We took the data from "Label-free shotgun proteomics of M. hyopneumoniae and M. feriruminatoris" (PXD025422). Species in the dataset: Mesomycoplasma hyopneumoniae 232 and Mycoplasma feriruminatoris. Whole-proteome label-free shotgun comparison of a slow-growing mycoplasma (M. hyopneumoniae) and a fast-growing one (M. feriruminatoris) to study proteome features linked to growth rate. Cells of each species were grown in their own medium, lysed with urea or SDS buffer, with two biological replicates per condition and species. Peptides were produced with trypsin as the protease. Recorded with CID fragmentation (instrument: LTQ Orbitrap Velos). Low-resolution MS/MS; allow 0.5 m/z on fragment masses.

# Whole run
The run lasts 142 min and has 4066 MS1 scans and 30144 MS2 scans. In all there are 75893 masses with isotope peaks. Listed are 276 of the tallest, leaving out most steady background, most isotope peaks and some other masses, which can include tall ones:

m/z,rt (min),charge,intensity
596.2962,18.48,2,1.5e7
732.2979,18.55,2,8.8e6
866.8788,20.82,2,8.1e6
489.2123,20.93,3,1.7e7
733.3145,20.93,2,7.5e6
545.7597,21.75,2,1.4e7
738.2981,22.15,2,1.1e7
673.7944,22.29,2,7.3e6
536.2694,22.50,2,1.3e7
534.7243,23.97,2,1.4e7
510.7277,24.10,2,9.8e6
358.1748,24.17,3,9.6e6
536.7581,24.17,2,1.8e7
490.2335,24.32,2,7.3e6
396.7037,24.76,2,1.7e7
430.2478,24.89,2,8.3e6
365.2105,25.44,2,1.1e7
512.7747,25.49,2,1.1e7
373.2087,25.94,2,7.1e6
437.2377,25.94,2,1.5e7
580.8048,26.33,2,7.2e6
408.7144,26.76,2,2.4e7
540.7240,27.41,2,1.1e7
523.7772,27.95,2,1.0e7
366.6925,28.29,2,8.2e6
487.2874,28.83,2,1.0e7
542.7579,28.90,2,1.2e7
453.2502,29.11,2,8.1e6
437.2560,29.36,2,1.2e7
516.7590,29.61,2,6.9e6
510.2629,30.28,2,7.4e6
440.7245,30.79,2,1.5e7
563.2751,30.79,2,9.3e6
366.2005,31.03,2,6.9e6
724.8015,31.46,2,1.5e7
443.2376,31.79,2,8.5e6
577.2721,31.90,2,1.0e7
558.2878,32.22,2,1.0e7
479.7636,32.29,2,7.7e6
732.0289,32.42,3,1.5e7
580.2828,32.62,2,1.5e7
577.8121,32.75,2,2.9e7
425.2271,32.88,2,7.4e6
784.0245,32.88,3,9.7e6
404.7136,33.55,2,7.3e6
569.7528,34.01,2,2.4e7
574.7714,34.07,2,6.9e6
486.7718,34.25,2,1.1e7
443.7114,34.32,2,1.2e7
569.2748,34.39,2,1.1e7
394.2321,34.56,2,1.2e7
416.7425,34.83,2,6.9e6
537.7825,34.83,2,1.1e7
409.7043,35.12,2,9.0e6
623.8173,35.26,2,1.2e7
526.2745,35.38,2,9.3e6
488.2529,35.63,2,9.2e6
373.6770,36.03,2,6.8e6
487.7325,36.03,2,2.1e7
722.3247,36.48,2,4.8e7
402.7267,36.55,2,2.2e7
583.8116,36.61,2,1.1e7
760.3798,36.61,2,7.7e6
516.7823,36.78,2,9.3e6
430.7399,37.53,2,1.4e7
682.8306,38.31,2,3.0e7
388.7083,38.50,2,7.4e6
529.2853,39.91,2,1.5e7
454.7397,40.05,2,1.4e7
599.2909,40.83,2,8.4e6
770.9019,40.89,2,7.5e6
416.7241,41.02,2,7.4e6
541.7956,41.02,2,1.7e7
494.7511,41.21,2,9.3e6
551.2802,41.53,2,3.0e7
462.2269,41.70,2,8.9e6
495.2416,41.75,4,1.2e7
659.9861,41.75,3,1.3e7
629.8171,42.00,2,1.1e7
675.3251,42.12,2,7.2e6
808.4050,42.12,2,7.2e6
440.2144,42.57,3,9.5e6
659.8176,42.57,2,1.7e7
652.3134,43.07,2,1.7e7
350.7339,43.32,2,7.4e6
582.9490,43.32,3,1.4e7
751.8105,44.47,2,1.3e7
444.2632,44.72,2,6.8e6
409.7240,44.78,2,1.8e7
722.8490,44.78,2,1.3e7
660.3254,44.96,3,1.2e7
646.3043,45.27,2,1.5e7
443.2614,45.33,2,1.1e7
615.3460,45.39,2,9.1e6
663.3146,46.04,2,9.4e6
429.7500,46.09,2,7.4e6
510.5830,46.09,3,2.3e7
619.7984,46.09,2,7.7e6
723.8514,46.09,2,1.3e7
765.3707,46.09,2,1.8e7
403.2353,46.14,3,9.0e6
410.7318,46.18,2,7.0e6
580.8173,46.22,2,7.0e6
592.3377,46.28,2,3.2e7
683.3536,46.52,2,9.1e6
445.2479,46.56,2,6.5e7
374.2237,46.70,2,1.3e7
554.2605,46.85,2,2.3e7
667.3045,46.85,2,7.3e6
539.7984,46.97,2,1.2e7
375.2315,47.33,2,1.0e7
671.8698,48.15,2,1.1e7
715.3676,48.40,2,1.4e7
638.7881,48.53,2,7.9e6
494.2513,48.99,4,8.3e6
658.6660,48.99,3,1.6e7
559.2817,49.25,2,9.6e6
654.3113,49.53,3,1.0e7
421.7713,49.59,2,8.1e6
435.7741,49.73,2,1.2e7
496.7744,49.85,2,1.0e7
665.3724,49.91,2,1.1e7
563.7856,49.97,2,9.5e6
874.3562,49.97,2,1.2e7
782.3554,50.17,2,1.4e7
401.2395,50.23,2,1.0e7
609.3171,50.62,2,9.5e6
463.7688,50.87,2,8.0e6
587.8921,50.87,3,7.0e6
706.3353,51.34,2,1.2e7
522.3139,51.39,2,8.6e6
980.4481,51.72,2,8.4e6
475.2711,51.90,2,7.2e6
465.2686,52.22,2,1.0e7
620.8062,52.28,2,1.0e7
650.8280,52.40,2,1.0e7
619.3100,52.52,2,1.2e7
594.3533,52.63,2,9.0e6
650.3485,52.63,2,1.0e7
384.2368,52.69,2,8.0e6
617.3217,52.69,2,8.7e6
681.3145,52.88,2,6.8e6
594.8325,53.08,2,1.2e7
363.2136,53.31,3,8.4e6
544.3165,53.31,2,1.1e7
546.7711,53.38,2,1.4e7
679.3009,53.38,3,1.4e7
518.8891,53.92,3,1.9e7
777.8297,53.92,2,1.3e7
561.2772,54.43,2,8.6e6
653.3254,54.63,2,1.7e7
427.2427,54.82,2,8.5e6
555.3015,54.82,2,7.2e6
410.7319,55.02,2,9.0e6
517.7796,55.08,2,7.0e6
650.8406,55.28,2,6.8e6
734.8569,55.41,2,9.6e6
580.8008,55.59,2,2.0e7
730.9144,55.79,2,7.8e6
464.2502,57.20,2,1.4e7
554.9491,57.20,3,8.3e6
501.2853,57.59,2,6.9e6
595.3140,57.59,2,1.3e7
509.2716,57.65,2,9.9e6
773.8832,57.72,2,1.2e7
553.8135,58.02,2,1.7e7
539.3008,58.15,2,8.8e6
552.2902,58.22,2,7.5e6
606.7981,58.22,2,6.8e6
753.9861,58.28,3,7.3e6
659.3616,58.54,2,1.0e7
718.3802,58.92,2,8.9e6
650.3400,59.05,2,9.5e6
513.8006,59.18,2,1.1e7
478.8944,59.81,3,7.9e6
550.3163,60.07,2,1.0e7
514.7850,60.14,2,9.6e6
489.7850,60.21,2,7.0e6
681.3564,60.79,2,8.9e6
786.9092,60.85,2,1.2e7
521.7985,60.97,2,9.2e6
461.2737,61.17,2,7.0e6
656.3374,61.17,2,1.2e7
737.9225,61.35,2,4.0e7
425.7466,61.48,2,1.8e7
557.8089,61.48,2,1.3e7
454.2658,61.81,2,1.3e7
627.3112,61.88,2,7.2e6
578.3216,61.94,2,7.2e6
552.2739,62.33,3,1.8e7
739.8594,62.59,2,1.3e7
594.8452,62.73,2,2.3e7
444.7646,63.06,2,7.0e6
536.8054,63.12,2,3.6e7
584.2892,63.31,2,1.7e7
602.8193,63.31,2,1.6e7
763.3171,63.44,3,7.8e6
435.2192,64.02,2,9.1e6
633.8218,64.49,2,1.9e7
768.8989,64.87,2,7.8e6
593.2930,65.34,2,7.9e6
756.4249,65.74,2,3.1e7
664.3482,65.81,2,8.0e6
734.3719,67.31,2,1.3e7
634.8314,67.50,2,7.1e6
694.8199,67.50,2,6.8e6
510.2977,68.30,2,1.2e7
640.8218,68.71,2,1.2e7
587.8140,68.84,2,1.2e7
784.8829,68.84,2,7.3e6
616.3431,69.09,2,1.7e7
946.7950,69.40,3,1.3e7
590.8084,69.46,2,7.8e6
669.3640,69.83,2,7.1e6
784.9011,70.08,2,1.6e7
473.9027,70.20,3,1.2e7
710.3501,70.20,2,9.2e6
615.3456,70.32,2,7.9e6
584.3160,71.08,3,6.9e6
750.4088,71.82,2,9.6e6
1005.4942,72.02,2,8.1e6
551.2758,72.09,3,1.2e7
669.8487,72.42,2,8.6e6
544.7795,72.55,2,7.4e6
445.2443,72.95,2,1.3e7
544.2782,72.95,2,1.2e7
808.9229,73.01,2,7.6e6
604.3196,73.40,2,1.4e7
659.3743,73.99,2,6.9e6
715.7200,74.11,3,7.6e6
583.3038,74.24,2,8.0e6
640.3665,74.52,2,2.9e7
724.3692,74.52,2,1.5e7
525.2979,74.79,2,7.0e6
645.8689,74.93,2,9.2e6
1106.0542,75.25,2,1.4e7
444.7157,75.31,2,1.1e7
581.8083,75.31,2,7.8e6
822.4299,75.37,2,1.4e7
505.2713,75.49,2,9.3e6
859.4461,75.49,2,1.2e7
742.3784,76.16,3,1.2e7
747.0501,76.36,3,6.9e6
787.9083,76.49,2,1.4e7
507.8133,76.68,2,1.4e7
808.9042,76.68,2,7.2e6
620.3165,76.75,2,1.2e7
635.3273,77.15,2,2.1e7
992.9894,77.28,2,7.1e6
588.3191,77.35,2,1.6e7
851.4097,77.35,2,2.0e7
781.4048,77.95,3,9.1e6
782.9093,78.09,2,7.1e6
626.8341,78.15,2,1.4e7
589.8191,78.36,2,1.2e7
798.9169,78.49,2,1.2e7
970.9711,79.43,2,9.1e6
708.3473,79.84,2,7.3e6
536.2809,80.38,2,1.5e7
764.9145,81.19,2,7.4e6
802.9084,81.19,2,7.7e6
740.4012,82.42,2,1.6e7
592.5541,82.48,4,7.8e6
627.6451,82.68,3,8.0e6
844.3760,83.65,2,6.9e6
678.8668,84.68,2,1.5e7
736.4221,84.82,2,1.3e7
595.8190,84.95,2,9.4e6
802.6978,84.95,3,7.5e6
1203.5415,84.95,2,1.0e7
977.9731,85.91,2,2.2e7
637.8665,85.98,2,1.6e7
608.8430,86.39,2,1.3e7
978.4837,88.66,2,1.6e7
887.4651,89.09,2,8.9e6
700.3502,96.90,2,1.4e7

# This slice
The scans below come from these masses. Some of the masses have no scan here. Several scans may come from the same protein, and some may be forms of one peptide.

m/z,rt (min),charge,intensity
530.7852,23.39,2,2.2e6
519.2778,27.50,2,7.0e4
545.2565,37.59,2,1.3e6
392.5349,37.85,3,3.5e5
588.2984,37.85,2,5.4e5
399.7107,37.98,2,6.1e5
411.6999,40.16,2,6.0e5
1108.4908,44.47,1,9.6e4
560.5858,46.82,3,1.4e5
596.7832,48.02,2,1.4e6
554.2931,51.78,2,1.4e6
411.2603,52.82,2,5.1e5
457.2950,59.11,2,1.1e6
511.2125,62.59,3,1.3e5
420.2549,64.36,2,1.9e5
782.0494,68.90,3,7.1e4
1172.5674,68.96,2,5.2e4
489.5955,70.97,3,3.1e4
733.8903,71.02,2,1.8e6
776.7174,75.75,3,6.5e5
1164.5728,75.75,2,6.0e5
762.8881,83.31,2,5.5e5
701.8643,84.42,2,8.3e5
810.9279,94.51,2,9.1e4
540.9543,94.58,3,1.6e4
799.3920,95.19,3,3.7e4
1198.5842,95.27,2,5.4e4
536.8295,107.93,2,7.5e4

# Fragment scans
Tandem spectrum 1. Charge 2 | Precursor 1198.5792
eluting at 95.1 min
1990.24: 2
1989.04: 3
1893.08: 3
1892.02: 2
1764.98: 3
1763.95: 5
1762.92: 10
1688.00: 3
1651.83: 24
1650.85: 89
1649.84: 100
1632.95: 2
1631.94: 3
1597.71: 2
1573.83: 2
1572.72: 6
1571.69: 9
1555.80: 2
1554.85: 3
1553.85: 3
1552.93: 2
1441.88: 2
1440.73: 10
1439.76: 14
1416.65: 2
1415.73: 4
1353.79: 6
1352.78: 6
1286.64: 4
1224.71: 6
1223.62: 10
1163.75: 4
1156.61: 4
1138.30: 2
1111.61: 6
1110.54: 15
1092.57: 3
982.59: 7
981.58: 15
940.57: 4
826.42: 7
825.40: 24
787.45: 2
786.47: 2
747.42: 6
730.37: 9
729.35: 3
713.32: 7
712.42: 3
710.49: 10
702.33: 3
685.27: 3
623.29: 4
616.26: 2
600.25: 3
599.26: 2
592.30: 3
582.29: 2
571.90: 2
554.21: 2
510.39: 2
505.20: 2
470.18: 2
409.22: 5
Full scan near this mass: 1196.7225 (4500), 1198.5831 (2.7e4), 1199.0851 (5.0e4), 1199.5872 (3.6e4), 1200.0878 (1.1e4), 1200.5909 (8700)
Putative peptide: FNNEEIPLSEIEGVDSTIYAR
Confidence: 99%
From: DNA-directed RNA polymerase subunit beta (rpoB, Q5ZZS1, Mesomycoplasma hyopneumoniae)
Fragment ions: 1649.84 [y15], 1650.85 [y15 13C], 825.40 [y7], 1110.54 [y10], 981.58 [y9], 1439.76 [y13], 1762.92 [y16], 1223.62 [y11], 1440.73 [y13 13C], 710.49 [y6], 1571.69 [b14], 730.37 [b6-NH3], 982.59 [y9 13C], 1353.79 [y12 13C], 1111.61 [y10 13C], 747.42 [b6], 1352.78 [y12], 1572.72 [b14 13C], 1224.71 [y11 13C], 409.22 [y3], 1763.95 [y16 13C], 1286.64 [b11], 1415.73 [b12], 1156.61 [b10-NH3], 623.29 [y5], 940.57 [b8-NH3], 1092.57 [y10-H2O], 1631.94 [y15-H2O], 1554.85 [b14-NH3], 1553.85 [b14-H2O], 729.35 [b6-H2O], 1416.65 [b12 13C], 1632.95 [y15-H2O 13C], 505.20 [b4], 616.26 [b5-H2O], 1555.80 [b14-NH3 13C]

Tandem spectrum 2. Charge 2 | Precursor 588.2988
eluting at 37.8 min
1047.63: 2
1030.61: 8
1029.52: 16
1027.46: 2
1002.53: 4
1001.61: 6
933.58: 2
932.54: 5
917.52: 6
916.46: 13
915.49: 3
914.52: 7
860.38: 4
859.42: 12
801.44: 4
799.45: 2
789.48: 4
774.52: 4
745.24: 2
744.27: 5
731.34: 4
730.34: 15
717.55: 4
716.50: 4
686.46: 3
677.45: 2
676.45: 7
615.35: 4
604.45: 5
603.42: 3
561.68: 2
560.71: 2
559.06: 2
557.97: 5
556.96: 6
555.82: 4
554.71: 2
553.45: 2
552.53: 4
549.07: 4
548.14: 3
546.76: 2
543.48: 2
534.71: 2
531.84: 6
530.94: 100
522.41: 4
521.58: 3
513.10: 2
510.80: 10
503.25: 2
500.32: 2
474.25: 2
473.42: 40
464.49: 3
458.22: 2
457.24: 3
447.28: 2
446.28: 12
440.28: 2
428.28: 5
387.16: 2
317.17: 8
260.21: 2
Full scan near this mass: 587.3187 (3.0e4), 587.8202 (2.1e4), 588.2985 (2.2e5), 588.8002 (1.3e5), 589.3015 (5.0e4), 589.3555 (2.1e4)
Putative peptide: DDRITEEGLK
Confidence: 99%
From: DNA-directed RNA polymerase subunit beta (rpoB, Q5ZZS1, Mesomycoplasma hyopneumoniae)
Fragment ions: 530.94 [y9^2], 473.42 [y8^2], 1029.52 [b9], 730.34 [b6], 916.46 [b8], 859.42 [b7], 446.28 [y4], 317.17 [y3], 1030.61 [b9 13C], 676.45 [y6], 917.52 [b8 13C], 428.28 [y4-H2O], 731.34 [b6 13C], 789.48 [y7], 860.38 [b7 13C], 447.28 [y4 13C], 260.21 [y2], 387.16 [b3], 677.45 [y6 13C], 500.32 [b4]

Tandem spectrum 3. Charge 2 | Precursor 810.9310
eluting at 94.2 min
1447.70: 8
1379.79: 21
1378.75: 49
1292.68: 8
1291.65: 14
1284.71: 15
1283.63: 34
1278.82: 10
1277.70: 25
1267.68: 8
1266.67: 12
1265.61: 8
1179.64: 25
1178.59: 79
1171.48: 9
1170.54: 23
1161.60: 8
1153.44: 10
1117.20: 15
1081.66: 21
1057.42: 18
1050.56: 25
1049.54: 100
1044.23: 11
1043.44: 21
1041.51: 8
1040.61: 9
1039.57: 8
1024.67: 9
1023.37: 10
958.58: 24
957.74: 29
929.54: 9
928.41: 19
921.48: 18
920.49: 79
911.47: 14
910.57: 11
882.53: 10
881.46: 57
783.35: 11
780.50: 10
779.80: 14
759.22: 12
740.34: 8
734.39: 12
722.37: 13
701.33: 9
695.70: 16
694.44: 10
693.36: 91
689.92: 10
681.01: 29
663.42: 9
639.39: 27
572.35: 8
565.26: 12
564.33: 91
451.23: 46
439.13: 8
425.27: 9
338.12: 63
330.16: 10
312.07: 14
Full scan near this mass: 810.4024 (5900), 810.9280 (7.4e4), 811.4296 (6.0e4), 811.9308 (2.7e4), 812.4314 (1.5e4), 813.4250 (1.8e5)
Putative peptide: LESLEENLELIYR
Confidence: 99%
From: DNA-directed RNA polymerase subunit beta (rpoB, Q5ZZS1, Mesomycoplasma hyopneumoniae)
Fragment ions: 1049.54 [y8], 693.36 [y5], 564.33 [y4], 1178.59 [y9], 920.49 [y7], 338.12 [y2], 1378.75 [y11], 451.23 [y3], 1283.63 [b11], 1179.64 [y9 13C], 1050.56 [y8 13C], 1170.54 [b10], 1379.79 [y11 13C], 928.41 [b8], 921.48 [y7 13C], 1057.42 [b9], 1284.71 [b11 13C], 1291.65 [y10], 911.47 [b8-NH3], 312.07 [b3-H2O], 1266.67 [b11-NH3], 565.26 [y4 13C], 1153.44 [b10-NH3], 694.44 [y5 13C], 330.16 [b3], 689.92 [y11^2], 425.27 [b4-H2O], 701.33 [b6], 929.54 [b8 13C], 1171.48 [b10 13C], 1267.68 [b11-NH3 13C], 572.35 [b5], 1292.68 [y10 13C], 1161.60 [y9-NH3], 1265.61 [b11-H2O]

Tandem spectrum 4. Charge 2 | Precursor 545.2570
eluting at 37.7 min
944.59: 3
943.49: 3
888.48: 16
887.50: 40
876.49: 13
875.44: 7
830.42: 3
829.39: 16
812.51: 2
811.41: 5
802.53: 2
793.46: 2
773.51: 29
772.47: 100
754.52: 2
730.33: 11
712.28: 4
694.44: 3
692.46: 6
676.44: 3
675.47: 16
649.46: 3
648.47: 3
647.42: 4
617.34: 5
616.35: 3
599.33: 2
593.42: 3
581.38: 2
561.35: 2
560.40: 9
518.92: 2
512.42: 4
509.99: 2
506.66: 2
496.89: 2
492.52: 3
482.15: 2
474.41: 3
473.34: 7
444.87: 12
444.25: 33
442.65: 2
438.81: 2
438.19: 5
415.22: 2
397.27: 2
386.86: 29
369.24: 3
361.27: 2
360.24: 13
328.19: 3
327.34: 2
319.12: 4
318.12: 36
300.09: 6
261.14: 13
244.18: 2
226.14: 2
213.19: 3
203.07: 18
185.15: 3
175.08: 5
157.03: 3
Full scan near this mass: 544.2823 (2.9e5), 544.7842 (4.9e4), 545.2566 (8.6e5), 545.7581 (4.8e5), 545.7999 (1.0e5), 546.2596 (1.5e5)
Putative peptide: SDDPDSLVNK
Confidence: 99%
From: DNA-directed RNA polymerase subunit beta (rpoB, Q5ZZS1, Mesomycoplasma hyopneumoniae)
Fragment ions: 772.47 [y7], 887.50 [y8], 318.12 [b3], 444.25 [y8^2], 386.86 [y7^2], 773.51 [y7 13C], 203.07 [b2], 888.48 [y8 13C], 675.47 [y6], 829.39 [b8], 261.14 [y2], 360.24 [y3], 730.33 [b7], 560.40 [y5], 473.34 [y4], 300.09 [b3-H2O], 811.41 [b8-H2O], 617.34 [b6], 175.08 [a2], 712.28 [b7-H2O], 830.42 [b8 13C], 676.44 [y6 13C], 185.15 [b2-H2O], 943.49 [b9], 812.51 [b8-H2O 13C], 397.27 [b4-H2O], 561.35 [y5 13C], 244.18 [y2-NH3], 361.27 [y3 13C], 754.52 [y7-H2O], 415.22 [b4]

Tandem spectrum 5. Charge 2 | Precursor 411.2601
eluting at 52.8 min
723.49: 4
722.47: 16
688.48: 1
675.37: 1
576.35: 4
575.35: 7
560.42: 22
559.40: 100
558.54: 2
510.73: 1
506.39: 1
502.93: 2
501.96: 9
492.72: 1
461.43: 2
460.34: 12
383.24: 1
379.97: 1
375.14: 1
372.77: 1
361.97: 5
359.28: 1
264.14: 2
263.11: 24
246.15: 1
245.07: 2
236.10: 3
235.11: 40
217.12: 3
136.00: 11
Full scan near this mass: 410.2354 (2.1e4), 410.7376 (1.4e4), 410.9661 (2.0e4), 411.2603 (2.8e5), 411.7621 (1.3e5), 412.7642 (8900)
Putative peptide: VYVTLVK
Confidence: 99%
From: DNA-directed RNA polymerase subunit beta (rpoB, Q5ZZS1, Mesomycoplasma hyopneumoniae)
Fragment ions: 559.40 [y5], 235.11 [a2], 263.11 [b2], 560.42 [y5 13C], 722.47 [y6], 460.34 [y4], 136.00 [Y immonium], 361.97 [y6^2], 723.49 [y6 13C], 576.35 [b5], 461.43 [y4 13C], 245.07 [b2-H2O], 359.28 [y3], 675.37 [b6]

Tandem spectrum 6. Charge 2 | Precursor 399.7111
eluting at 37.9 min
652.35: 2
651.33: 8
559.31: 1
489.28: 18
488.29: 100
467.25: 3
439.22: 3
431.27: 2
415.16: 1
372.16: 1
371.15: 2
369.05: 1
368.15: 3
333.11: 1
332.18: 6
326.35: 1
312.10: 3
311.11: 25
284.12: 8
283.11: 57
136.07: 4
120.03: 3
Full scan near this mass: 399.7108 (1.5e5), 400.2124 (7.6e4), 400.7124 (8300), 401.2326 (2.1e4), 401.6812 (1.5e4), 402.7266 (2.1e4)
Putative peptide: FYGVANK
Confidence: 99%
From: DNA-directed RNA polymerase subunit beta (rpoB, Q5ZZS1, Mesomycoplasma hyopneumoniae)
Fragment ions: 488.29 [y5], 283.11 [a2], 311.11 [b2], 489.28 [y5 13C], 651.33 [y6], 332.18 [y3], 136.07 [Y immonium], 439.22 [a4], 368.15 [b3], 467.25 [b4], 431.27 [y4], 652.35 [b6]

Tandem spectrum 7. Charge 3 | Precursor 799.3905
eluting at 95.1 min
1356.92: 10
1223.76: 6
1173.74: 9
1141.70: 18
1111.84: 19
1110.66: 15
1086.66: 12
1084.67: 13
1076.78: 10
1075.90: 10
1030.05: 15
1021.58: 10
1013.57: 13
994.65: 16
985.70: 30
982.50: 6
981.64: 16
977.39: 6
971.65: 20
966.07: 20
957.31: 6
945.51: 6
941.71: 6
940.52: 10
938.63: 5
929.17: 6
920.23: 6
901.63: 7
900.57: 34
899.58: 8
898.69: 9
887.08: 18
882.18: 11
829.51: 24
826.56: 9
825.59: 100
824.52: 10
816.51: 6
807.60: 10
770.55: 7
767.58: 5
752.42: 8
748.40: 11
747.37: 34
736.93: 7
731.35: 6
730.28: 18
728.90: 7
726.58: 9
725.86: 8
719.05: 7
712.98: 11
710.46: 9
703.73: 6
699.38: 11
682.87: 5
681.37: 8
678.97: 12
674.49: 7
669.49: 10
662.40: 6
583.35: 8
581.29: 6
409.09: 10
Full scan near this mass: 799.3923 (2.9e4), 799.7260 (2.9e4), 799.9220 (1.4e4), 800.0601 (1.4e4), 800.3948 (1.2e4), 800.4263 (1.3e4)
Same neutral mass as scan 1, in a different charge state and at about the same time. Recurring here: that scan's b6, y3, y6, y9, y10 and y11.
Putative peptide: FNNEEIPLSEIEGVDSTIYAR
Confidence: 90%
From: DNA-directed RNA polymerase subunit beta (rpoB, Q5ZZS1, Mesomycoplasma hyopneumoniae)
Fragment ions: 825.59 [y7 or y15^2], 747.37 [b6], 985.70 [b18-H2O^2], 1111.84 [b20^2], 994.65 [b18^2], 981.64 [y9], 1110.66 [y10], 882.18 [y16^2], 748.40 [b6 13C], 409.09 [y3], 807.60 [y7-H2O], 940.52 [b8-NH3], 710.46 [y6], 1173.74 [b10], 736.93 [b13^2], 929.17 [b17-H2O^2], 1223.76 [y11], 941.71 [b8-NH3 13C], 982.50 [y9 13C]

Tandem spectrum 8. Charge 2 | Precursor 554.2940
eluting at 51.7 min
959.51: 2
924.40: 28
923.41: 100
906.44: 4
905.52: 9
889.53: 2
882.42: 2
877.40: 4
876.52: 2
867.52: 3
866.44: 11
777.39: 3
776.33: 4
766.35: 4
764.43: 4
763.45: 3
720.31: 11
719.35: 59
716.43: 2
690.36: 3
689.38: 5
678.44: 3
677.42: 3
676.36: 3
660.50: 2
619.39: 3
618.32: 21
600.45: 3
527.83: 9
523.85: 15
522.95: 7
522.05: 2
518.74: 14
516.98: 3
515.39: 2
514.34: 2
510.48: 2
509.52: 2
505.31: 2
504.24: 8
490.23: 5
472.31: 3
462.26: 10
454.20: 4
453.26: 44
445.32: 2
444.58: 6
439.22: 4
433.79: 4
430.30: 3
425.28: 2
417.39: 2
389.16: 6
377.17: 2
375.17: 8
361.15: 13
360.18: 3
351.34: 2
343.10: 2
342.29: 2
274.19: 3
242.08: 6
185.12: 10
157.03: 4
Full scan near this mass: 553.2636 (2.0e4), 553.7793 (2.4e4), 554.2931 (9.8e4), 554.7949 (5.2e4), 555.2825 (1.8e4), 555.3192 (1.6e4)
Putative peptide: AIGFTNETVR
Confidence: 99%
From: DNA-directed RNA polymerase subunit beta (rpoB, Q5ZZS1, Mesomycoplasma hyopneumoniae)
Fragment ions: 923.41 [y8], 719.35 [y6], 453.26 [y8-H2O^2], 924.40 [y8 13C], 618.32 [y5], 518.74 [y9^2], 361.15 [a4], 720.31 [y6 13C], 866.44 [y7], 185.12 [b2], 462.26 [y8^2 or a5], 905.52 [a9 or y8-H2O], 504.24 [y4], 375.17 [y3], 242.08 [b3], 389.16 [b4], 490.23 [b5], 619.39 [y5 13C], 867.52 [y7 13C], 360.18 [y6^2], 274.19 [y2], 472.31 [b5-H2O], 505.31 [y4 13C]

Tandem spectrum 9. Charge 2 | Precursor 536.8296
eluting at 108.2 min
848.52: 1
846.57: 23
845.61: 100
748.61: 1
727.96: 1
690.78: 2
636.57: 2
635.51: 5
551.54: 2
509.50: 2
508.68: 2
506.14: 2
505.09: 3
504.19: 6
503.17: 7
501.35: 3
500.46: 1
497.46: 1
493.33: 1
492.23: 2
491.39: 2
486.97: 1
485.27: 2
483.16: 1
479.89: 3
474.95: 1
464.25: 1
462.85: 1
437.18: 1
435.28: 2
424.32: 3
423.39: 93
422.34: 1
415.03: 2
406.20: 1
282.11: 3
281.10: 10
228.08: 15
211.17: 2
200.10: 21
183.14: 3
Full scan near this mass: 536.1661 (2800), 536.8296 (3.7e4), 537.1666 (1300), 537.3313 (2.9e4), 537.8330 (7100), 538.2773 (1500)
Putative peptide: NIPLLSFLR
Confidence: 95%
From: DNA-directed RNA polymerase subunit beta (rpoB, Q5ZZS1, Mesomycoplasma hyopneumoniae)
Fragment ions: 845.61 [y7], 423.39 [y7^2], 846.57 [y7 13C], 200.10 [a2], 228.08 [b2], 635.51 [y5], 479.89 [y8^2], 435.28 [y3], 636.57 [y5 13C]

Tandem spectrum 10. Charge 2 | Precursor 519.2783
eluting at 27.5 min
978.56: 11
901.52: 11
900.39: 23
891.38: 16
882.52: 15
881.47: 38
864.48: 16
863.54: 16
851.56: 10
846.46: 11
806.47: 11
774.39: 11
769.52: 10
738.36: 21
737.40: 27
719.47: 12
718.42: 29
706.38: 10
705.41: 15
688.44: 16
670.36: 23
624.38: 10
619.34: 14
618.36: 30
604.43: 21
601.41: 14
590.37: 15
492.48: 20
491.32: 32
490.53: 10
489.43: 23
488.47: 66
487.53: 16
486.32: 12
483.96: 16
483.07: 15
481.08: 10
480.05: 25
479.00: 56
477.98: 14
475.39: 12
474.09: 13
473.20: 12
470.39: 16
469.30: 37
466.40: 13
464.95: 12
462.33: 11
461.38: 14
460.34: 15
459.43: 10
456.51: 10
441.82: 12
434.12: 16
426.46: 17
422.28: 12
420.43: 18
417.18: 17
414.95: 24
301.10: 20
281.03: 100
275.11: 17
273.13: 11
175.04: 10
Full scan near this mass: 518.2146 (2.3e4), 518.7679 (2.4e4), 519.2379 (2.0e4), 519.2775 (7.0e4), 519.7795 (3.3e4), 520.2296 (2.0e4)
Putative peptide: RYNLASTGR
Confidence: 99%
From: DNA-directed RNA polymerase subunit beta (rpoB, Q5ZZS1, Mesomycoplasma hyopneumoniae)
Fragment ions: 881.47 [y8], 491.32 [y5], 618.36 [b5], 718.42 [y7], 604.43 [y6], 417.18 [b3-NH3], 863.54 [b8], 434.12 [b3], 688.44 [b6-NH3], 882.52 [y8 13C], 705.41 [b6], 601.41 [b5-NH3], 619.34 [b5 13C], 719.47 [y7 13C], 806.47 [b7], 846.46 [b8-NH3], 175.04 [y1]

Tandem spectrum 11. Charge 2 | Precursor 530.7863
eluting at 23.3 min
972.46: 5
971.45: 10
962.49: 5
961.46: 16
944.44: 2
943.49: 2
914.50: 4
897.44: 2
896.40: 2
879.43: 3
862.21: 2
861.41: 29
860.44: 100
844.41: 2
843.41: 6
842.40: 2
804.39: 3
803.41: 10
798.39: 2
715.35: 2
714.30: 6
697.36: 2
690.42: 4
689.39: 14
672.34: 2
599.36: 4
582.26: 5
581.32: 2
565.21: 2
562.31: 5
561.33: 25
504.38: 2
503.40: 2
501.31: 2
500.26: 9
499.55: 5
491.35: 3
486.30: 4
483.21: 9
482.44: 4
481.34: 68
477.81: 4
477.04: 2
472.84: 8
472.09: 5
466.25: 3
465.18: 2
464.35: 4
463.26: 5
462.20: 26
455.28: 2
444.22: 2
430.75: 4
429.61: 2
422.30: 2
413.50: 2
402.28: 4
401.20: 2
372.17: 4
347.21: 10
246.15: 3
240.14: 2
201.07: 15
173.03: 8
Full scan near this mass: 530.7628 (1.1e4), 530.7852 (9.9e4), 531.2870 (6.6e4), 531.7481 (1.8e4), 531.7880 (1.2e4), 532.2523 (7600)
Putative peptide: VTGNQVDTVK
Confidence: 99%
From: DNA-directed RNA polymerase subunit beta (rpoB, Q5ZZS1, Mesomycoplasma hyopneumoniae)
Fragment ions: 860.44 [y8], 481.34 [y9^2], 861.41 [y8 13C], 462.20 [y4], 561.33 [y5], 961.46 [y9], 201.07 [b2], 689.39 [y6], 347.21 [y3], 803.41 [y7], 483.21 [b5-NH3], 500.26 [b5], 173.03 [a2], 714.30 [b7], 843.41 [y8-NH3], 463.26 [y4 13C], 962.49 [y9 13C], 582.26 [b6-NH3], 562.31 [y5 13C], 599.36 [b6], 914.50 [b9], 430.75 [y8^2], 402.28 [y7^2], 690.42 [y6 13C], 372.17 [b4], 804.39 [y7 13C], 246.15 [y2], 944.44 [y9-NH3], 444.22 [y4-H2O], 240.14 [b3-H2O], 501.31 [b5 13C], 697.36 [b7-NH3], 798.39 [b8-NH3], 897.44 [b9-NH3], 672.34 [y6-NH3], 842.40 [y8-H2O], 715.35 [b7 13C], 896.40 [b9-H2O], 844.41 [y8-NH3 13C], 943.49 [y9-H2O], 581.32 [b6-H2O]

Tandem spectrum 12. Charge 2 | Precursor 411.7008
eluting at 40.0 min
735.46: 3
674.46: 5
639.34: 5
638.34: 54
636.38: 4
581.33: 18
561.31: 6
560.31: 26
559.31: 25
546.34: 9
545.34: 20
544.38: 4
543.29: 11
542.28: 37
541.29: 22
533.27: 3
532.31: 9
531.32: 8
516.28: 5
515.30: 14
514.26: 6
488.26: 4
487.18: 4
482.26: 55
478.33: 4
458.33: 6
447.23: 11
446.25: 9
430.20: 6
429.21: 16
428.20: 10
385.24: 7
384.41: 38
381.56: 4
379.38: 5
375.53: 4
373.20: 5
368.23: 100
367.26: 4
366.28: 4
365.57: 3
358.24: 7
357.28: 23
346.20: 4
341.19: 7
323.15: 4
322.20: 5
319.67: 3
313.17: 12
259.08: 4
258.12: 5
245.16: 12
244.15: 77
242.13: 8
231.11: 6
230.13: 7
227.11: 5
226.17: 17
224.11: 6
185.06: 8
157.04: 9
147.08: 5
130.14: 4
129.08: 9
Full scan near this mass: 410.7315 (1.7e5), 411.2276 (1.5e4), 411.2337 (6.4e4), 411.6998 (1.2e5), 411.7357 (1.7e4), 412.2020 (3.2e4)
Putative peptide: SPGVC[Carbamidomethyl]FR
Confidence: 98%
From: DNA-directed RNA polymerase subunit beta (rpoB, Q5ZZS1, Mesomycoplasma hyopneumoniae)
Fragment ions: 368.23 [y6^2], 482.26 [y3], 638.34 [y5], 581.33 [y4], 313.17 [a4], 157.04 [a2 or y1-H2O], 185.06 [b2], 242.13 [b3], 341.19 [b4], 224.11 [b3-H2O], 322.20 [y2], 639.34 [y5 13C], 735.46 [y6]

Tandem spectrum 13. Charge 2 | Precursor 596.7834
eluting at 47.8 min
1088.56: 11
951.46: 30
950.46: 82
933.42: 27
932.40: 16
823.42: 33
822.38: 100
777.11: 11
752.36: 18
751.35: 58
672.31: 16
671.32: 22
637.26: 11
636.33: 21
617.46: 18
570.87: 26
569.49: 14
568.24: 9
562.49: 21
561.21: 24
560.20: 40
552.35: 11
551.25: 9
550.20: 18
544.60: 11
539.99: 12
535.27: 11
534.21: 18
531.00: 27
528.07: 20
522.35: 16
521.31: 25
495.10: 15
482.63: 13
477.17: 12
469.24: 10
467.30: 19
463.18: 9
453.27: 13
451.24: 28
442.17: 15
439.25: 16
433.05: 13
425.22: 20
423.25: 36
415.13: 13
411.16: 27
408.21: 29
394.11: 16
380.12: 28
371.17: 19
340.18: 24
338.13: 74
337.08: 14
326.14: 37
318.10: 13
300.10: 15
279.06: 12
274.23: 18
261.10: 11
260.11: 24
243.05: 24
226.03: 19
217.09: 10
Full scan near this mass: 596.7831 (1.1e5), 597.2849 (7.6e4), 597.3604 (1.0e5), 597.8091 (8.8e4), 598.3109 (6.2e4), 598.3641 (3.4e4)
Putative peptide: NQQADDLFNK
Confidence: 99%
From: DNA-directed RNA polymerase subunit beta (rpoB, Q5ZZS1, Mesomycoplasma hyopneumoniae)
Fragment ions: 822.38 [y7], 950.46 [y8], 751.35 [y6], 823.42 [y7 13C], 951.46 [y8 13C], 408.21 [y3], 933.42 [y8-NH3], 521.31 [y4], 243.05 [b2], 636.33 [y5], 425.22 [b4-NH3], 371.17 [b3], 226.03 [b2-NH3], 752.36 [y6 13C], 932.40 [b8], 442.17 [b4], 539.99 [y9^2], 637.26 [y5 13C]

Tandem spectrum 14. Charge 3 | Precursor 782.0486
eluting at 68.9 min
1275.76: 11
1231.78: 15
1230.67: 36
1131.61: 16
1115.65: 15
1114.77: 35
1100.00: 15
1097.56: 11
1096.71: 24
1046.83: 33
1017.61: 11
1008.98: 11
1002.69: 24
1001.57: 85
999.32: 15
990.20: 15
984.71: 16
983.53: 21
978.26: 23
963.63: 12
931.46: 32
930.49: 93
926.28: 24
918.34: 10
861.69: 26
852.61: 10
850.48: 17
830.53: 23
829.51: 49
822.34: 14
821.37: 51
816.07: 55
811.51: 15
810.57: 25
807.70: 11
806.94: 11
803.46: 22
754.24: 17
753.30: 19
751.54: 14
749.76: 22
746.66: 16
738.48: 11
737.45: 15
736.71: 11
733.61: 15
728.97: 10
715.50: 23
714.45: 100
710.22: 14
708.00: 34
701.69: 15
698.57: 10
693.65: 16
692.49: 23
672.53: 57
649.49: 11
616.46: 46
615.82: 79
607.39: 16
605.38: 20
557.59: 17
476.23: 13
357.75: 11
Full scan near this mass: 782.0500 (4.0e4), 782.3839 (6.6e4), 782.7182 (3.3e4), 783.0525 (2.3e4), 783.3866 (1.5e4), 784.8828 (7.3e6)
Putative peptide: SM[Oxidation]LQESEPVNVIATDPNLNEK
Confidence: 99%
From: DNA-directed RNA polymerase subunit beta (rpoB, Q5ZZS1, Mesomycoplasma hyopneumoniae)
Fragment ions: 714.45 [y6], 930.49 [y8], 1001.57 [y9], 615.82 [b11^2], 672.53 [b12^2], 816.07 [b15^2], 821.37 [b7], 829.51 [y7], 1230.67 [b11], 1114.77 [y10], 708.00 [b13^2], 931.46 [y8 13C], 1002.69 [y9 13C], 715.50 [y6 13C], 978.26 [b18^2], 830.53 [y7 13C], 692.49 [b6], 983.53 [y9-H2O], 605.38 [b5], 984.71 [y9-H2O 13C], 1131.61 [b10], 1115.65 [y10 13C], 999.32 [y18^2], 1231.78 [b11 13C], 822.34 [b7 13C], 476.23 [b4], 1017.61 [b9], 357.75 [y6^2], 806.94 [b15-H2O^2]

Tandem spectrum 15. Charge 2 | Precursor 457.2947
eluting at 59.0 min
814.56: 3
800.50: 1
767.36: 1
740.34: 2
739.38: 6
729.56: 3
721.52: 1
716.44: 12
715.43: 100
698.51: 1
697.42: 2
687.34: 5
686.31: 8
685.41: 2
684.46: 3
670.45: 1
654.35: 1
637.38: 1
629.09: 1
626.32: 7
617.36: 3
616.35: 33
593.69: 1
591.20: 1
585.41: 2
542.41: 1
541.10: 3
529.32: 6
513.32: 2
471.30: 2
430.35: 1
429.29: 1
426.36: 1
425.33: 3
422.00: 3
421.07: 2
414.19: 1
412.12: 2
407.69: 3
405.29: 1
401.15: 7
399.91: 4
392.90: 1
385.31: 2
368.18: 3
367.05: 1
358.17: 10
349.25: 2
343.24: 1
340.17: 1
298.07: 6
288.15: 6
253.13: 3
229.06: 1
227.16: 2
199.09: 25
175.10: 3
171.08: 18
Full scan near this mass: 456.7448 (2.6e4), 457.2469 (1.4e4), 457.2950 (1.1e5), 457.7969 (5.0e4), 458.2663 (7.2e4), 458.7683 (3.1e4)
Putative peptide: VVVSQLIR
Confidence: 99%
From: DNA-directed RNA polymerase subunit beta (rpoB, Q5ZZS1, Mesomycoplasma hyopneumoniae)
Fragment ions: 715.43 [y6], 616.35 [y5], 199.09 [b2], 171.08 [a2], 716.44 [y6 13C], 358.17 [y6^2], 626.32 [b6], 401.15 [y3], 288.15 [y2], 529.32 [y4], 298.07 [b3], 739.38 [b7], 175.10 [y1], 814.56 [y7], 617.36 [y5 13C], 368.18 [b4-NH3], 407.69 [y7^2], 740.34 [b7 13C]

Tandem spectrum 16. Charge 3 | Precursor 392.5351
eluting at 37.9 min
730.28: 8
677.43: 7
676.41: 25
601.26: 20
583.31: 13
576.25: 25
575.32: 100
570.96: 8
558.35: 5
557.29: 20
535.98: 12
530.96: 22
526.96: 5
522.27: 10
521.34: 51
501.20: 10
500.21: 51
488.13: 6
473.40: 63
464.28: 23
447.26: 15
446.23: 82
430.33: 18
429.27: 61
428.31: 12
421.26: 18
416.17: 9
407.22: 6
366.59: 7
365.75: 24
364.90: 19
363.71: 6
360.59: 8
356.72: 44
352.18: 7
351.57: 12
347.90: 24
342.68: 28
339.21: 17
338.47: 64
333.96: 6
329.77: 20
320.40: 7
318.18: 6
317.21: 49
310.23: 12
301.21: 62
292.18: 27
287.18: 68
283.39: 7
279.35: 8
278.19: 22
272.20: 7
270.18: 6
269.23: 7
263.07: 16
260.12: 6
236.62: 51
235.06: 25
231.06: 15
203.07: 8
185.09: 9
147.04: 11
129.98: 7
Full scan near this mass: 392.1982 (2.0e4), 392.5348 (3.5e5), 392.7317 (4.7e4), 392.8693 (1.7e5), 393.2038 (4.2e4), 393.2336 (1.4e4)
Same neutral mass as scan 2, at another charge and at about the same time. The peaks in common include scan 2's b4, b6, y2, y3, y4, y6, y8^2 and y9^2.
Putative peptide: DDRITEEGLK
Confidence: 99%
From: DNA-directed RNA polymerase subunit beta (rpoB, Q5ZZS1, Mesomycoplasma hyopneumoniae)
Fragment ions: 575.32 [y5], 446.23 [y4], 338.47 [y6^2], 473.40 [y8^2], 301.21 [b5^2], 429.27 [y4-NH3], 500.21 [b4], 317.21 [y3], 356.72 [b6-H2O^2], 292.18 [b5-H2O^2], 676.41 [y6], 576.25 [y5 13C], 365.75 [b6^2], 530.96 [y9^2], 557.29 [y5-H2O], 601.26 [b5], 421.26 [b7-H2O^2], 231.06 [b2], 447.26 [y4 13C], 583.31 [b5-H2O], 147.04 [y1], 501.20 [b4 13C], 203.07 [a2], 730.28 [b6], 677.43 [y6 13C], 260.12 [y2], 558.35 [y5-H2O 13C]

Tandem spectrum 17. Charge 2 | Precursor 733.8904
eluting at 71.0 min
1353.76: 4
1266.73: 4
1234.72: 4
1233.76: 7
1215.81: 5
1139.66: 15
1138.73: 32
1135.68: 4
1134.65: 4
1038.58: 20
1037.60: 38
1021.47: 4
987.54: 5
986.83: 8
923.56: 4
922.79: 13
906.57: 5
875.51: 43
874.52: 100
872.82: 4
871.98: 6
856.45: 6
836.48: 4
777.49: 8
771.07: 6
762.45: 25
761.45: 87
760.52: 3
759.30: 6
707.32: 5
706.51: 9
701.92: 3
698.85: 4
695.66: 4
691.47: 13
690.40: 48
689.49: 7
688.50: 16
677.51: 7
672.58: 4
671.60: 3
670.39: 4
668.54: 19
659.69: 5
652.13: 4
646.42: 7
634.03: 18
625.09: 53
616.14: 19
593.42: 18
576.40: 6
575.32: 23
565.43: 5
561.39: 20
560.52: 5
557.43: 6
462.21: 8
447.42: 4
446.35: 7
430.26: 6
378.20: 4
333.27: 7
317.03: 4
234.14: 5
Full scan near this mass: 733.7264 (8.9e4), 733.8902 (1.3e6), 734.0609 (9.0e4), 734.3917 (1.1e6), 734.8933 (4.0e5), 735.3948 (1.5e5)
Putative peptide: ISQTYLAEDLVSK
Confidence: 99%
From: DNA-directed RNA polymerase subunit beta (rpoB, Q5ZZS1, Mesomycoplasma hyopneumoniae)
Fragment ions: 874.52 [y8], 761.45 [y7], 625.09 [y11-H2O^2], 690.40 [y6], 875.51 [y8 13C], 1037.60 [y9], 1138.73 [y10], 762.45 [y7 13C], 575.32 [b5-H2O], 1038.58 [y9 13C], 561.39 [y5], 668.54 [y12-H2O^2], 593.42 [b5], 634.03 [y11^2], 688.50 [b6-H2O], 1139.66 [y10 13C], 691.47 [y6 13C], 706.51 [b6], 777.49 [b7], 446.35 [y4], 333.27 [y3], 677.51 [y12^2], 1233.76 [b11], 430.26 [b4], 856.45 [y8-H2O], 906.57 [b8], 1215.81 [b11-H2O], 234.14 [y2], 565.43 [a5], 707.32 [b6 13C], 1021.47 [b9], 1266.73 [y11], 1353.76 [y12], 1234.72 [b11 13C], 1134.65 [b10]

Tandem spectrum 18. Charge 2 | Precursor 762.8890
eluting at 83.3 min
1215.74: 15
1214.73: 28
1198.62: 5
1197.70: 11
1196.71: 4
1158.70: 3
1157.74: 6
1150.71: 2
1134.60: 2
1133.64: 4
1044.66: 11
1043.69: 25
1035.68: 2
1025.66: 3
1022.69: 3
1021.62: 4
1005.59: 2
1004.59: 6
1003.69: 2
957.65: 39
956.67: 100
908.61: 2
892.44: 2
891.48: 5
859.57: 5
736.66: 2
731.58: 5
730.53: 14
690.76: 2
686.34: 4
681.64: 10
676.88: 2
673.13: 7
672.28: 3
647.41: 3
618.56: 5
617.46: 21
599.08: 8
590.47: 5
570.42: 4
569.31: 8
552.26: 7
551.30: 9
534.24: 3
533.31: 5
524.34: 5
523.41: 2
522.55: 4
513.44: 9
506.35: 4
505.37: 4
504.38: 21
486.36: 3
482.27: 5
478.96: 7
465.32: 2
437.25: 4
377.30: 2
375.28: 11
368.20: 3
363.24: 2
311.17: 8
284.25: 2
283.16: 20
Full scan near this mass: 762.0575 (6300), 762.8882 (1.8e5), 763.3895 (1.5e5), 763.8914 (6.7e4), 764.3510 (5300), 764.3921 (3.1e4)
Putative peptide: YFGNSPELLESIR
Confidence: 99%
From: DNA-directed RNA polymerase subunit beta (rpoB, Q5ZZS1, Mesomycoplasma hyopneumoniae)
Fragment ions: 956.67 [y8], 957.65 [y8 13C], 1214.73 [y11], 1043.69 [y9], 504.38 [y4], 617.46 [y5], 283.16 [a2], 1215.74 [y11 13C], 730.53 [y6], 1044.66 [y9 13C], 1197.70 [y11-NH3], 375.28 [y3], 681.64 [y12^2], 551.30 [b5-H2O], 513.44 [y9-H2O^2], 311.17 [b2], 569.31 [b5], 478.96 [y8^2], 1157.74 [y10], 1004.59 [b9-NH3], 891.48 [b8-NH3], 731.58 [y6 13C], 1198.62 [y11-NH3 13C], 859.57 [y7], 618.56 [y5 13C], 482.27 [b4], 522.55 [y9^2], 505.37 [y4 13C], 1133.64 [b10-NH3], 1196.71 [y11-H2O], 570.42 [b5 13C], 1021.62 [b9], 368.20 [b3], 1025.66 [y9-H2O], 486.36 [y4-H2O], 1158.70 [y10 13C], 1022.69 [b9 13C], 1150.71 [b10], 908.61 [b8], 1005.59 [b9-NH3 13C], 892.44 [b8-NH3 13C], 465.32 [b4-NH3], 1134.60 [b10-NH3 13C]

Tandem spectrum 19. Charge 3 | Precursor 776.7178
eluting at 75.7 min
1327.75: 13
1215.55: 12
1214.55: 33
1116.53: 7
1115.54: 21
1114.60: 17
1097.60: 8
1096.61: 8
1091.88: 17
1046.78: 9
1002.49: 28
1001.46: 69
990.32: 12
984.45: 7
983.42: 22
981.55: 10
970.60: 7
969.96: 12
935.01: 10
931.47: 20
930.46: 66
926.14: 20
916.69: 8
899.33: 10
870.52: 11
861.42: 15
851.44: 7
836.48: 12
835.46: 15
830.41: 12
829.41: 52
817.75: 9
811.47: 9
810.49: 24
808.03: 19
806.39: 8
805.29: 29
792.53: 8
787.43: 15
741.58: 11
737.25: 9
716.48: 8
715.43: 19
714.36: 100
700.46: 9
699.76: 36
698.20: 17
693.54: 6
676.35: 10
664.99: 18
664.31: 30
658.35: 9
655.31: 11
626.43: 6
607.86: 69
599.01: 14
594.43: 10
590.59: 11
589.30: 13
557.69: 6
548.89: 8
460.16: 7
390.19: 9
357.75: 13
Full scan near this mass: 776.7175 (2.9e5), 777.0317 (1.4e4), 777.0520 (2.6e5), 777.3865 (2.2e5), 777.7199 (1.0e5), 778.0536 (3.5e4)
Against scan 14, this peptide measures about 15.99 Da lighter. Recurring here: scan 14's y6, y6^2, y7, y8 and y10. Moved by the same mass: that scan's b4 to 460.16, b5 to 589.30, b6 to 676.35, b7 to 805.29, b10 to 1115.54.
Putative peptide: SMLQESEPVNVIATDPNLNEK
Confidence: 99%
From: DNA-directed RNA polymerase subunit beta (rpoB, Q5ZZS1, Mesomycoplasma hyopneumoniae)
Fragment ions: 714.36 [y6], 1001.46 [y9 or b9], 930.46 [y8], 829.41 [y7], 699.76 [b13^2], 1214.55 [b11], 664.31 [y12^2 or b12^2], 805.29 [b7], 983.42 [b9-H2O or y9-H2O], 1115.54 [b10], 926.14 [y17-H2O^2], 931.47 [y8 13C], 808.03 [b15^2], 715.43 [y6 13C], 1114.60 [y10], 357.75 [y6^2], 589.30 [b5], 1327.75 [y12 or b12], 969.96 [b18^2], 1215.55 [b11 13C], 830.41 [y7 13C], 741.58 [b14-H2O^2], 655.31 [b12-H2O^2 or y12-H2O^2], 870.52 [y16^2], 935.01 [y17^2], 676.35 [b6], 390.19 [y3], 658.35 [b6-H2O], 806.39 [b7 13C], 548.89 [y10-H2O^2], 1096.61 [y10-H2O], 460.16 [b4], 1116.53 [b10 13C], 557.69 [y10^2]

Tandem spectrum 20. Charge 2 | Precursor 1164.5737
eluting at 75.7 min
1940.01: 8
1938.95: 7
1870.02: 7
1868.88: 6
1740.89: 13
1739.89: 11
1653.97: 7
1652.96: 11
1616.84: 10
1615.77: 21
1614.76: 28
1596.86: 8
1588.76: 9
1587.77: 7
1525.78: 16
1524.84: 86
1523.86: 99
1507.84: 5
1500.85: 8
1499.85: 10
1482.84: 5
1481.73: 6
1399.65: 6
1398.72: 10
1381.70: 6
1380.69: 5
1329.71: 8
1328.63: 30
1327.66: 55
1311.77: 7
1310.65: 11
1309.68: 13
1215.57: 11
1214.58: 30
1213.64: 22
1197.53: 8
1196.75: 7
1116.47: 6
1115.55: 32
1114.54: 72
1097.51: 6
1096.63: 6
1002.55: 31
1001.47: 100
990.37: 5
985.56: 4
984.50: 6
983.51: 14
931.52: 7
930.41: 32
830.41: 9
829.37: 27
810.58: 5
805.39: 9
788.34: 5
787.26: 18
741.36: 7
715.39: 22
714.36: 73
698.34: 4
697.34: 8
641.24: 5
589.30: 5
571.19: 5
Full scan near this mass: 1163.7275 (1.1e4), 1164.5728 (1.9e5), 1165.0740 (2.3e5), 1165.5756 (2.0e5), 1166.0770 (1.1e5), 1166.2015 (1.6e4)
The same neutral mass as scan 19, in a different charge state and at about the same time. Recurring here: that scan's b5, b7, b11, y6, y7, y8 and y10.
Putative peptide: SMLQESEPVNVIATDPNLNEK
Confidence: 99%
From: DNA-directed RNA polymerase subunit beta (rpoB, Q5ZZS1, Mesomycoplasma hyopneumoniae)
Fragment ions: 1001.47 [y9 or b9], 1523.86 [y14], 1524.84 [y14 13C], 714.36 [y6], 1114.54 [y10], 1327.66 [y12], 930.41 [y8], 1214.58 [b11], 1328.63 [y12 13C], 1614.76 [b15], 829.37 [y7], 1213.64 [y11], 715.39 [y6 13C], 1615.77 [b15 13C], 787.26 [b7-H2O], 983.51 [y9-H2O or b9-H2O], 1740.89 [y16 13C], 1309.68 [b12-H2O or y12-H2O], 1652.96 [y15], 1215.57 [b11 13C], 1739.89 [y16], 1499.85 [b14], 1398.72 [b13], 805.39 [b7], 830.41 [y7 13C], 1500.85 [b14 13C], 1596.86 [b15-H2O], 1197.53 [b11-NH3], 697.34 [y6-NH3], 1940.01 [b18 13C], 1938.95 [b18], 931.52 [y8 13C], 1870.02 [y17 13C], 1653.97 [y15 13C], 1481.73 [b14-H2O], 1399.65 [b13 13C], 1868.88 [y17], 1381.70 [b13-NH3], 1096.63 [y10-H2O], 589.30 [b5], 1380.69 [b13-H2O], 571.19 [b5-H2O], 698.34 [y6-NH3 13C]

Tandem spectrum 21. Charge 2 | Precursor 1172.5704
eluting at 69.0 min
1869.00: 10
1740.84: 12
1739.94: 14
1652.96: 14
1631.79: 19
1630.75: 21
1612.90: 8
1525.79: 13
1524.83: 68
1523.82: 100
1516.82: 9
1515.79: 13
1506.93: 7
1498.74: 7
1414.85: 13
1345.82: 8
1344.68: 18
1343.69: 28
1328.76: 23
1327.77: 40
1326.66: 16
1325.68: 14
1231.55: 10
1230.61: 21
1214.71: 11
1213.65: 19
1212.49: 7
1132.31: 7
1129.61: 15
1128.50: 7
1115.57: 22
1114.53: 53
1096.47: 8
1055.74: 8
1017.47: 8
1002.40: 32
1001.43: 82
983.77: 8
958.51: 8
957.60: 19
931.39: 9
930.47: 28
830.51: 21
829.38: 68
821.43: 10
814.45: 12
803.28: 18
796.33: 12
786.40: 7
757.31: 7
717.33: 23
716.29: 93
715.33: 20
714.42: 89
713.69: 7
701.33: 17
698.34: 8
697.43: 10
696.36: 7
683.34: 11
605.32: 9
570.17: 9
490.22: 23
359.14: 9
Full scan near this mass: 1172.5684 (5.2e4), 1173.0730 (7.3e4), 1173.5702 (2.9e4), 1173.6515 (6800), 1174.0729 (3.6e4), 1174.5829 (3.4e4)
The same neutral mass as scan 14, at another charge and at about the same time. Shared peaks include scan 14's b7, b9, b11, y6, y7, y8, y9 and y10.
Putative peptide: SM[Oxidation]LQESEPVNVIATDPNLNEK
Confidence: 99%
From: DNA-directed RNA polymerase subunit beta (rpoB, Q5ZZS1, Mesomycoplasma hyopneumoniae)
Fragment ions: 1523.82 [y14], 714.42 [y6], 1001.43 [y9], 829.38 [y7], 1524.83 [y14 13C], 1114.53 [y10], 1327.77 [y12], 1002.40 [y9 13C], 1343.69 [b12], 930.47 [y8], 1328.76 [y12 13C], 1115.57 [y10 13C], 830.51 [y7 13C], 1230.61 [b11], 1630.75 [b15], 715.33 [y6 13C], 1213.65 [y11], 1631.79 [b15 13C], 1344.68 [b12 13C], 803.28 [b7-H2O], 1326.66 [b12-NH3], 1652.96 [y15], 1325.68 [b12-H2O], 1739.94 [y16], 1515.79 [b14], 1740.84 [y16 13C], 1214.71 [y11 13C], 697.43 [y6-NH3], 1869.00 [y17], 821.43 [b7], 1231.55 [b11 13C], 1516.82 [b14 13C], 605.32 [b5], 931.39 [y8 13C], 1055.74 [y19^2], 1017.47 [b9], 1096.47 [y10-H2O], 1612.90 [b15-H2O], 713.69 [y13^2], 1212.49 [b11-H2O], 696.36 [y6-H2O], 1506.93 [y14-NH3], 1498.74 [b14-NH3]

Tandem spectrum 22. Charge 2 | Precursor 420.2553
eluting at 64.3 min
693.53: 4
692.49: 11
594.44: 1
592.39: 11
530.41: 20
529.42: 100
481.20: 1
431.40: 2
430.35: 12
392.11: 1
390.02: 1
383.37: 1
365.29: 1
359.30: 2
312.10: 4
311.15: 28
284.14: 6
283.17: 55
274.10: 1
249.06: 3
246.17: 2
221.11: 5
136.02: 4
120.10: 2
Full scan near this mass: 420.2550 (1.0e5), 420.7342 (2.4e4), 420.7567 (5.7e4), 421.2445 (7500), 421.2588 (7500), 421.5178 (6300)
Putative peptide: FYVAIVK
Confidence: 99%
From: DNA-directed RNA polymerase subunit beta (rpoB, Q5ZZS1, Mesomycoplasma hyopneumoniae)
Fragment ions: 529.42 [y5], 283.17 [a2], 311.15 [b2], 530.41 [y5 13C], 430.35 [y4], 692.49 [y6], 136.02 [Y immonium], 359.30 [y3], 246.17 [y2], 431.40 [y4 13C], 481.20 [b4], 594.44 [b5]

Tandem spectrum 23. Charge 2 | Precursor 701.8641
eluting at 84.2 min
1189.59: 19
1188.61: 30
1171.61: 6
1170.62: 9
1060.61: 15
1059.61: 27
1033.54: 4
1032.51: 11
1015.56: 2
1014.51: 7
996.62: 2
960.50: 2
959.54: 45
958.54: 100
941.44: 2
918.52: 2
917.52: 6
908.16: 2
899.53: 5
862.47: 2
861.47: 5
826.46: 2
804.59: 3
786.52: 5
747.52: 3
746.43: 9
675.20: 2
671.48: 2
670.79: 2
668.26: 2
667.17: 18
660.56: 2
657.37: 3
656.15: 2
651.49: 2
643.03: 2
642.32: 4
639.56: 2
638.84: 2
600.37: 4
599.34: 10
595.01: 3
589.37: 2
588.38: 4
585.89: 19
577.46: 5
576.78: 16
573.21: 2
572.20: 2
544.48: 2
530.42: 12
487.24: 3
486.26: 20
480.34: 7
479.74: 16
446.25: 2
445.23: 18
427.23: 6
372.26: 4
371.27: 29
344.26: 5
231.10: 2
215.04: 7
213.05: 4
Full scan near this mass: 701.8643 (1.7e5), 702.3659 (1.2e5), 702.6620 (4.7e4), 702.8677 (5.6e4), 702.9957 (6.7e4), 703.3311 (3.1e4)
Putative peptide: TLETPDFLDPVR
Confidence: 99%
From: DNA-directed RNA polymerase subunit beta (rpoB, Q5ZZS1, Mesomycoplasma hyopneumoniae)
Fragment ions: 958.54 [y8], 959.54 [y8 13C], 1188.61 [y10], 371.27 [y3], 1059.61 [y9], 486.26 [y4], 1189.59 [y10 13C], 585.89 [y10-H2O^2], 445.23 [b4], 479.74 [y8^2], 1060.61 [y9 13C], 530.42 [y9^2], 1032.51 [b9], 599.34 [y5], 746.43 [y6], 1170.62 [y10-H2O], 1014.51 [b9-H2O], 215.04 [b2], 427.23 [b4-H2O], 917.52 [b8], 344.26 [b3], 861.47 [y7], 786.52 [b7-H2O], 899.53 [b8-H2O], 372.26 [y3 13C], 1033.54 [b9 13C], 600.37 [y5 13C], 595.01 [y10^2], 747.52 [y6 13C], 657.37 [b6], 487.24 [y4 13C], 446.25 [b4 13C], 1015.56 [b9-H2O 13C], 918.52 [b8 13C], 651.49 [y11^2], 862.47 [y7 13C]

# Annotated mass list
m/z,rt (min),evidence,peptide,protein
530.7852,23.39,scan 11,VTGNQVDTVK,rpoB
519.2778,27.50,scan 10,RYNLASTGR,rpoB
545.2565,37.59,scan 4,SDDPDSLVNK,rpoB
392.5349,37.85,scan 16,DDRITEEGLK,rpoB
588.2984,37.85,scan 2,DDRITEEGLK,rpoB
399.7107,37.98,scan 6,FYGVANK,rpoB
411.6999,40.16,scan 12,SPGVC[Carbamidomethyl]FR,rpoB
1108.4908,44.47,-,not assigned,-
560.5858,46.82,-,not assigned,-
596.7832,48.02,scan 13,NQQADDLFNK,rpoB
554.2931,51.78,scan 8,AIGFTNETVR,rpoB
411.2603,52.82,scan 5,VYVTLVK,rpoB
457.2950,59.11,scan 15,VVVSQLIR,rpoB
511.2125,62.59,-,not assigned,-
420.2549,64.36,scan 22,FYVAIVK,rpoB
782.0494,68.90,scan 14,SM[Oxidation]LQESEPVNVIATDPNLNEK,rpoB
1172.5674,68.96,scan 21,SM[Oxidation]LQESEPVNVIATDPNLNEK,rpoB
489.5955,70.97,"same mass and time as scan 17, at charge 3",ISQTYLAEDLVSK,rpoB
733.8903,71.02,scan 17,ISQTYLAEDLVSK,rpoB
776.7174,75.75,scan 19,SMLQESEPVNVIATDPNLNEK,rpoB
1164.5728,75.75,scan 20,SMLQESEPVNVIATDPNLNEK,rpoB
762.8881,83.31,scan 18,YFGNSPELLESIR,rpoB
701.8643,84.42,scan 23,TLETPDFLDPVR,rpoB
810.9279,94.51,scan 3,LESLEENLELIYR,rpoB
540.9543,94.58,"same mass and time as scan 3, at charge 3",LESLEENLELIYR,rpoB
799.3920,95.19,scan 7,FNNEEIPLSEIEGVDSTIYAR,rpoB
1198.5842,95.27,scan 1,FNNEEIPLSEIEGVDSTIYAR,rpoB
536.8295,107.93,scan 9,NIPLLSFLR,rpoB

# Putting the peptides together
- Scans 1, 2, 3, 4, 5, 6, 7, 8, 9, 10, 11, 12, 13, 14, 15, 16, 17, 18, 19, 20, 21, 22 and 23: 18 peptides of DNA-directed RNA polymerase subunit beta (rpoB, Q5ZZS1, Mesomycoplasma hyopneumoniae). These scans cover residues 18-36, 99-105, 140-154, 159-168, 185-194, 202-220, 222-234, 238-250, 255-264, 276-284, 297-309, 333-353, 367-373, 380-400 and 424-433 of its 1220 residues.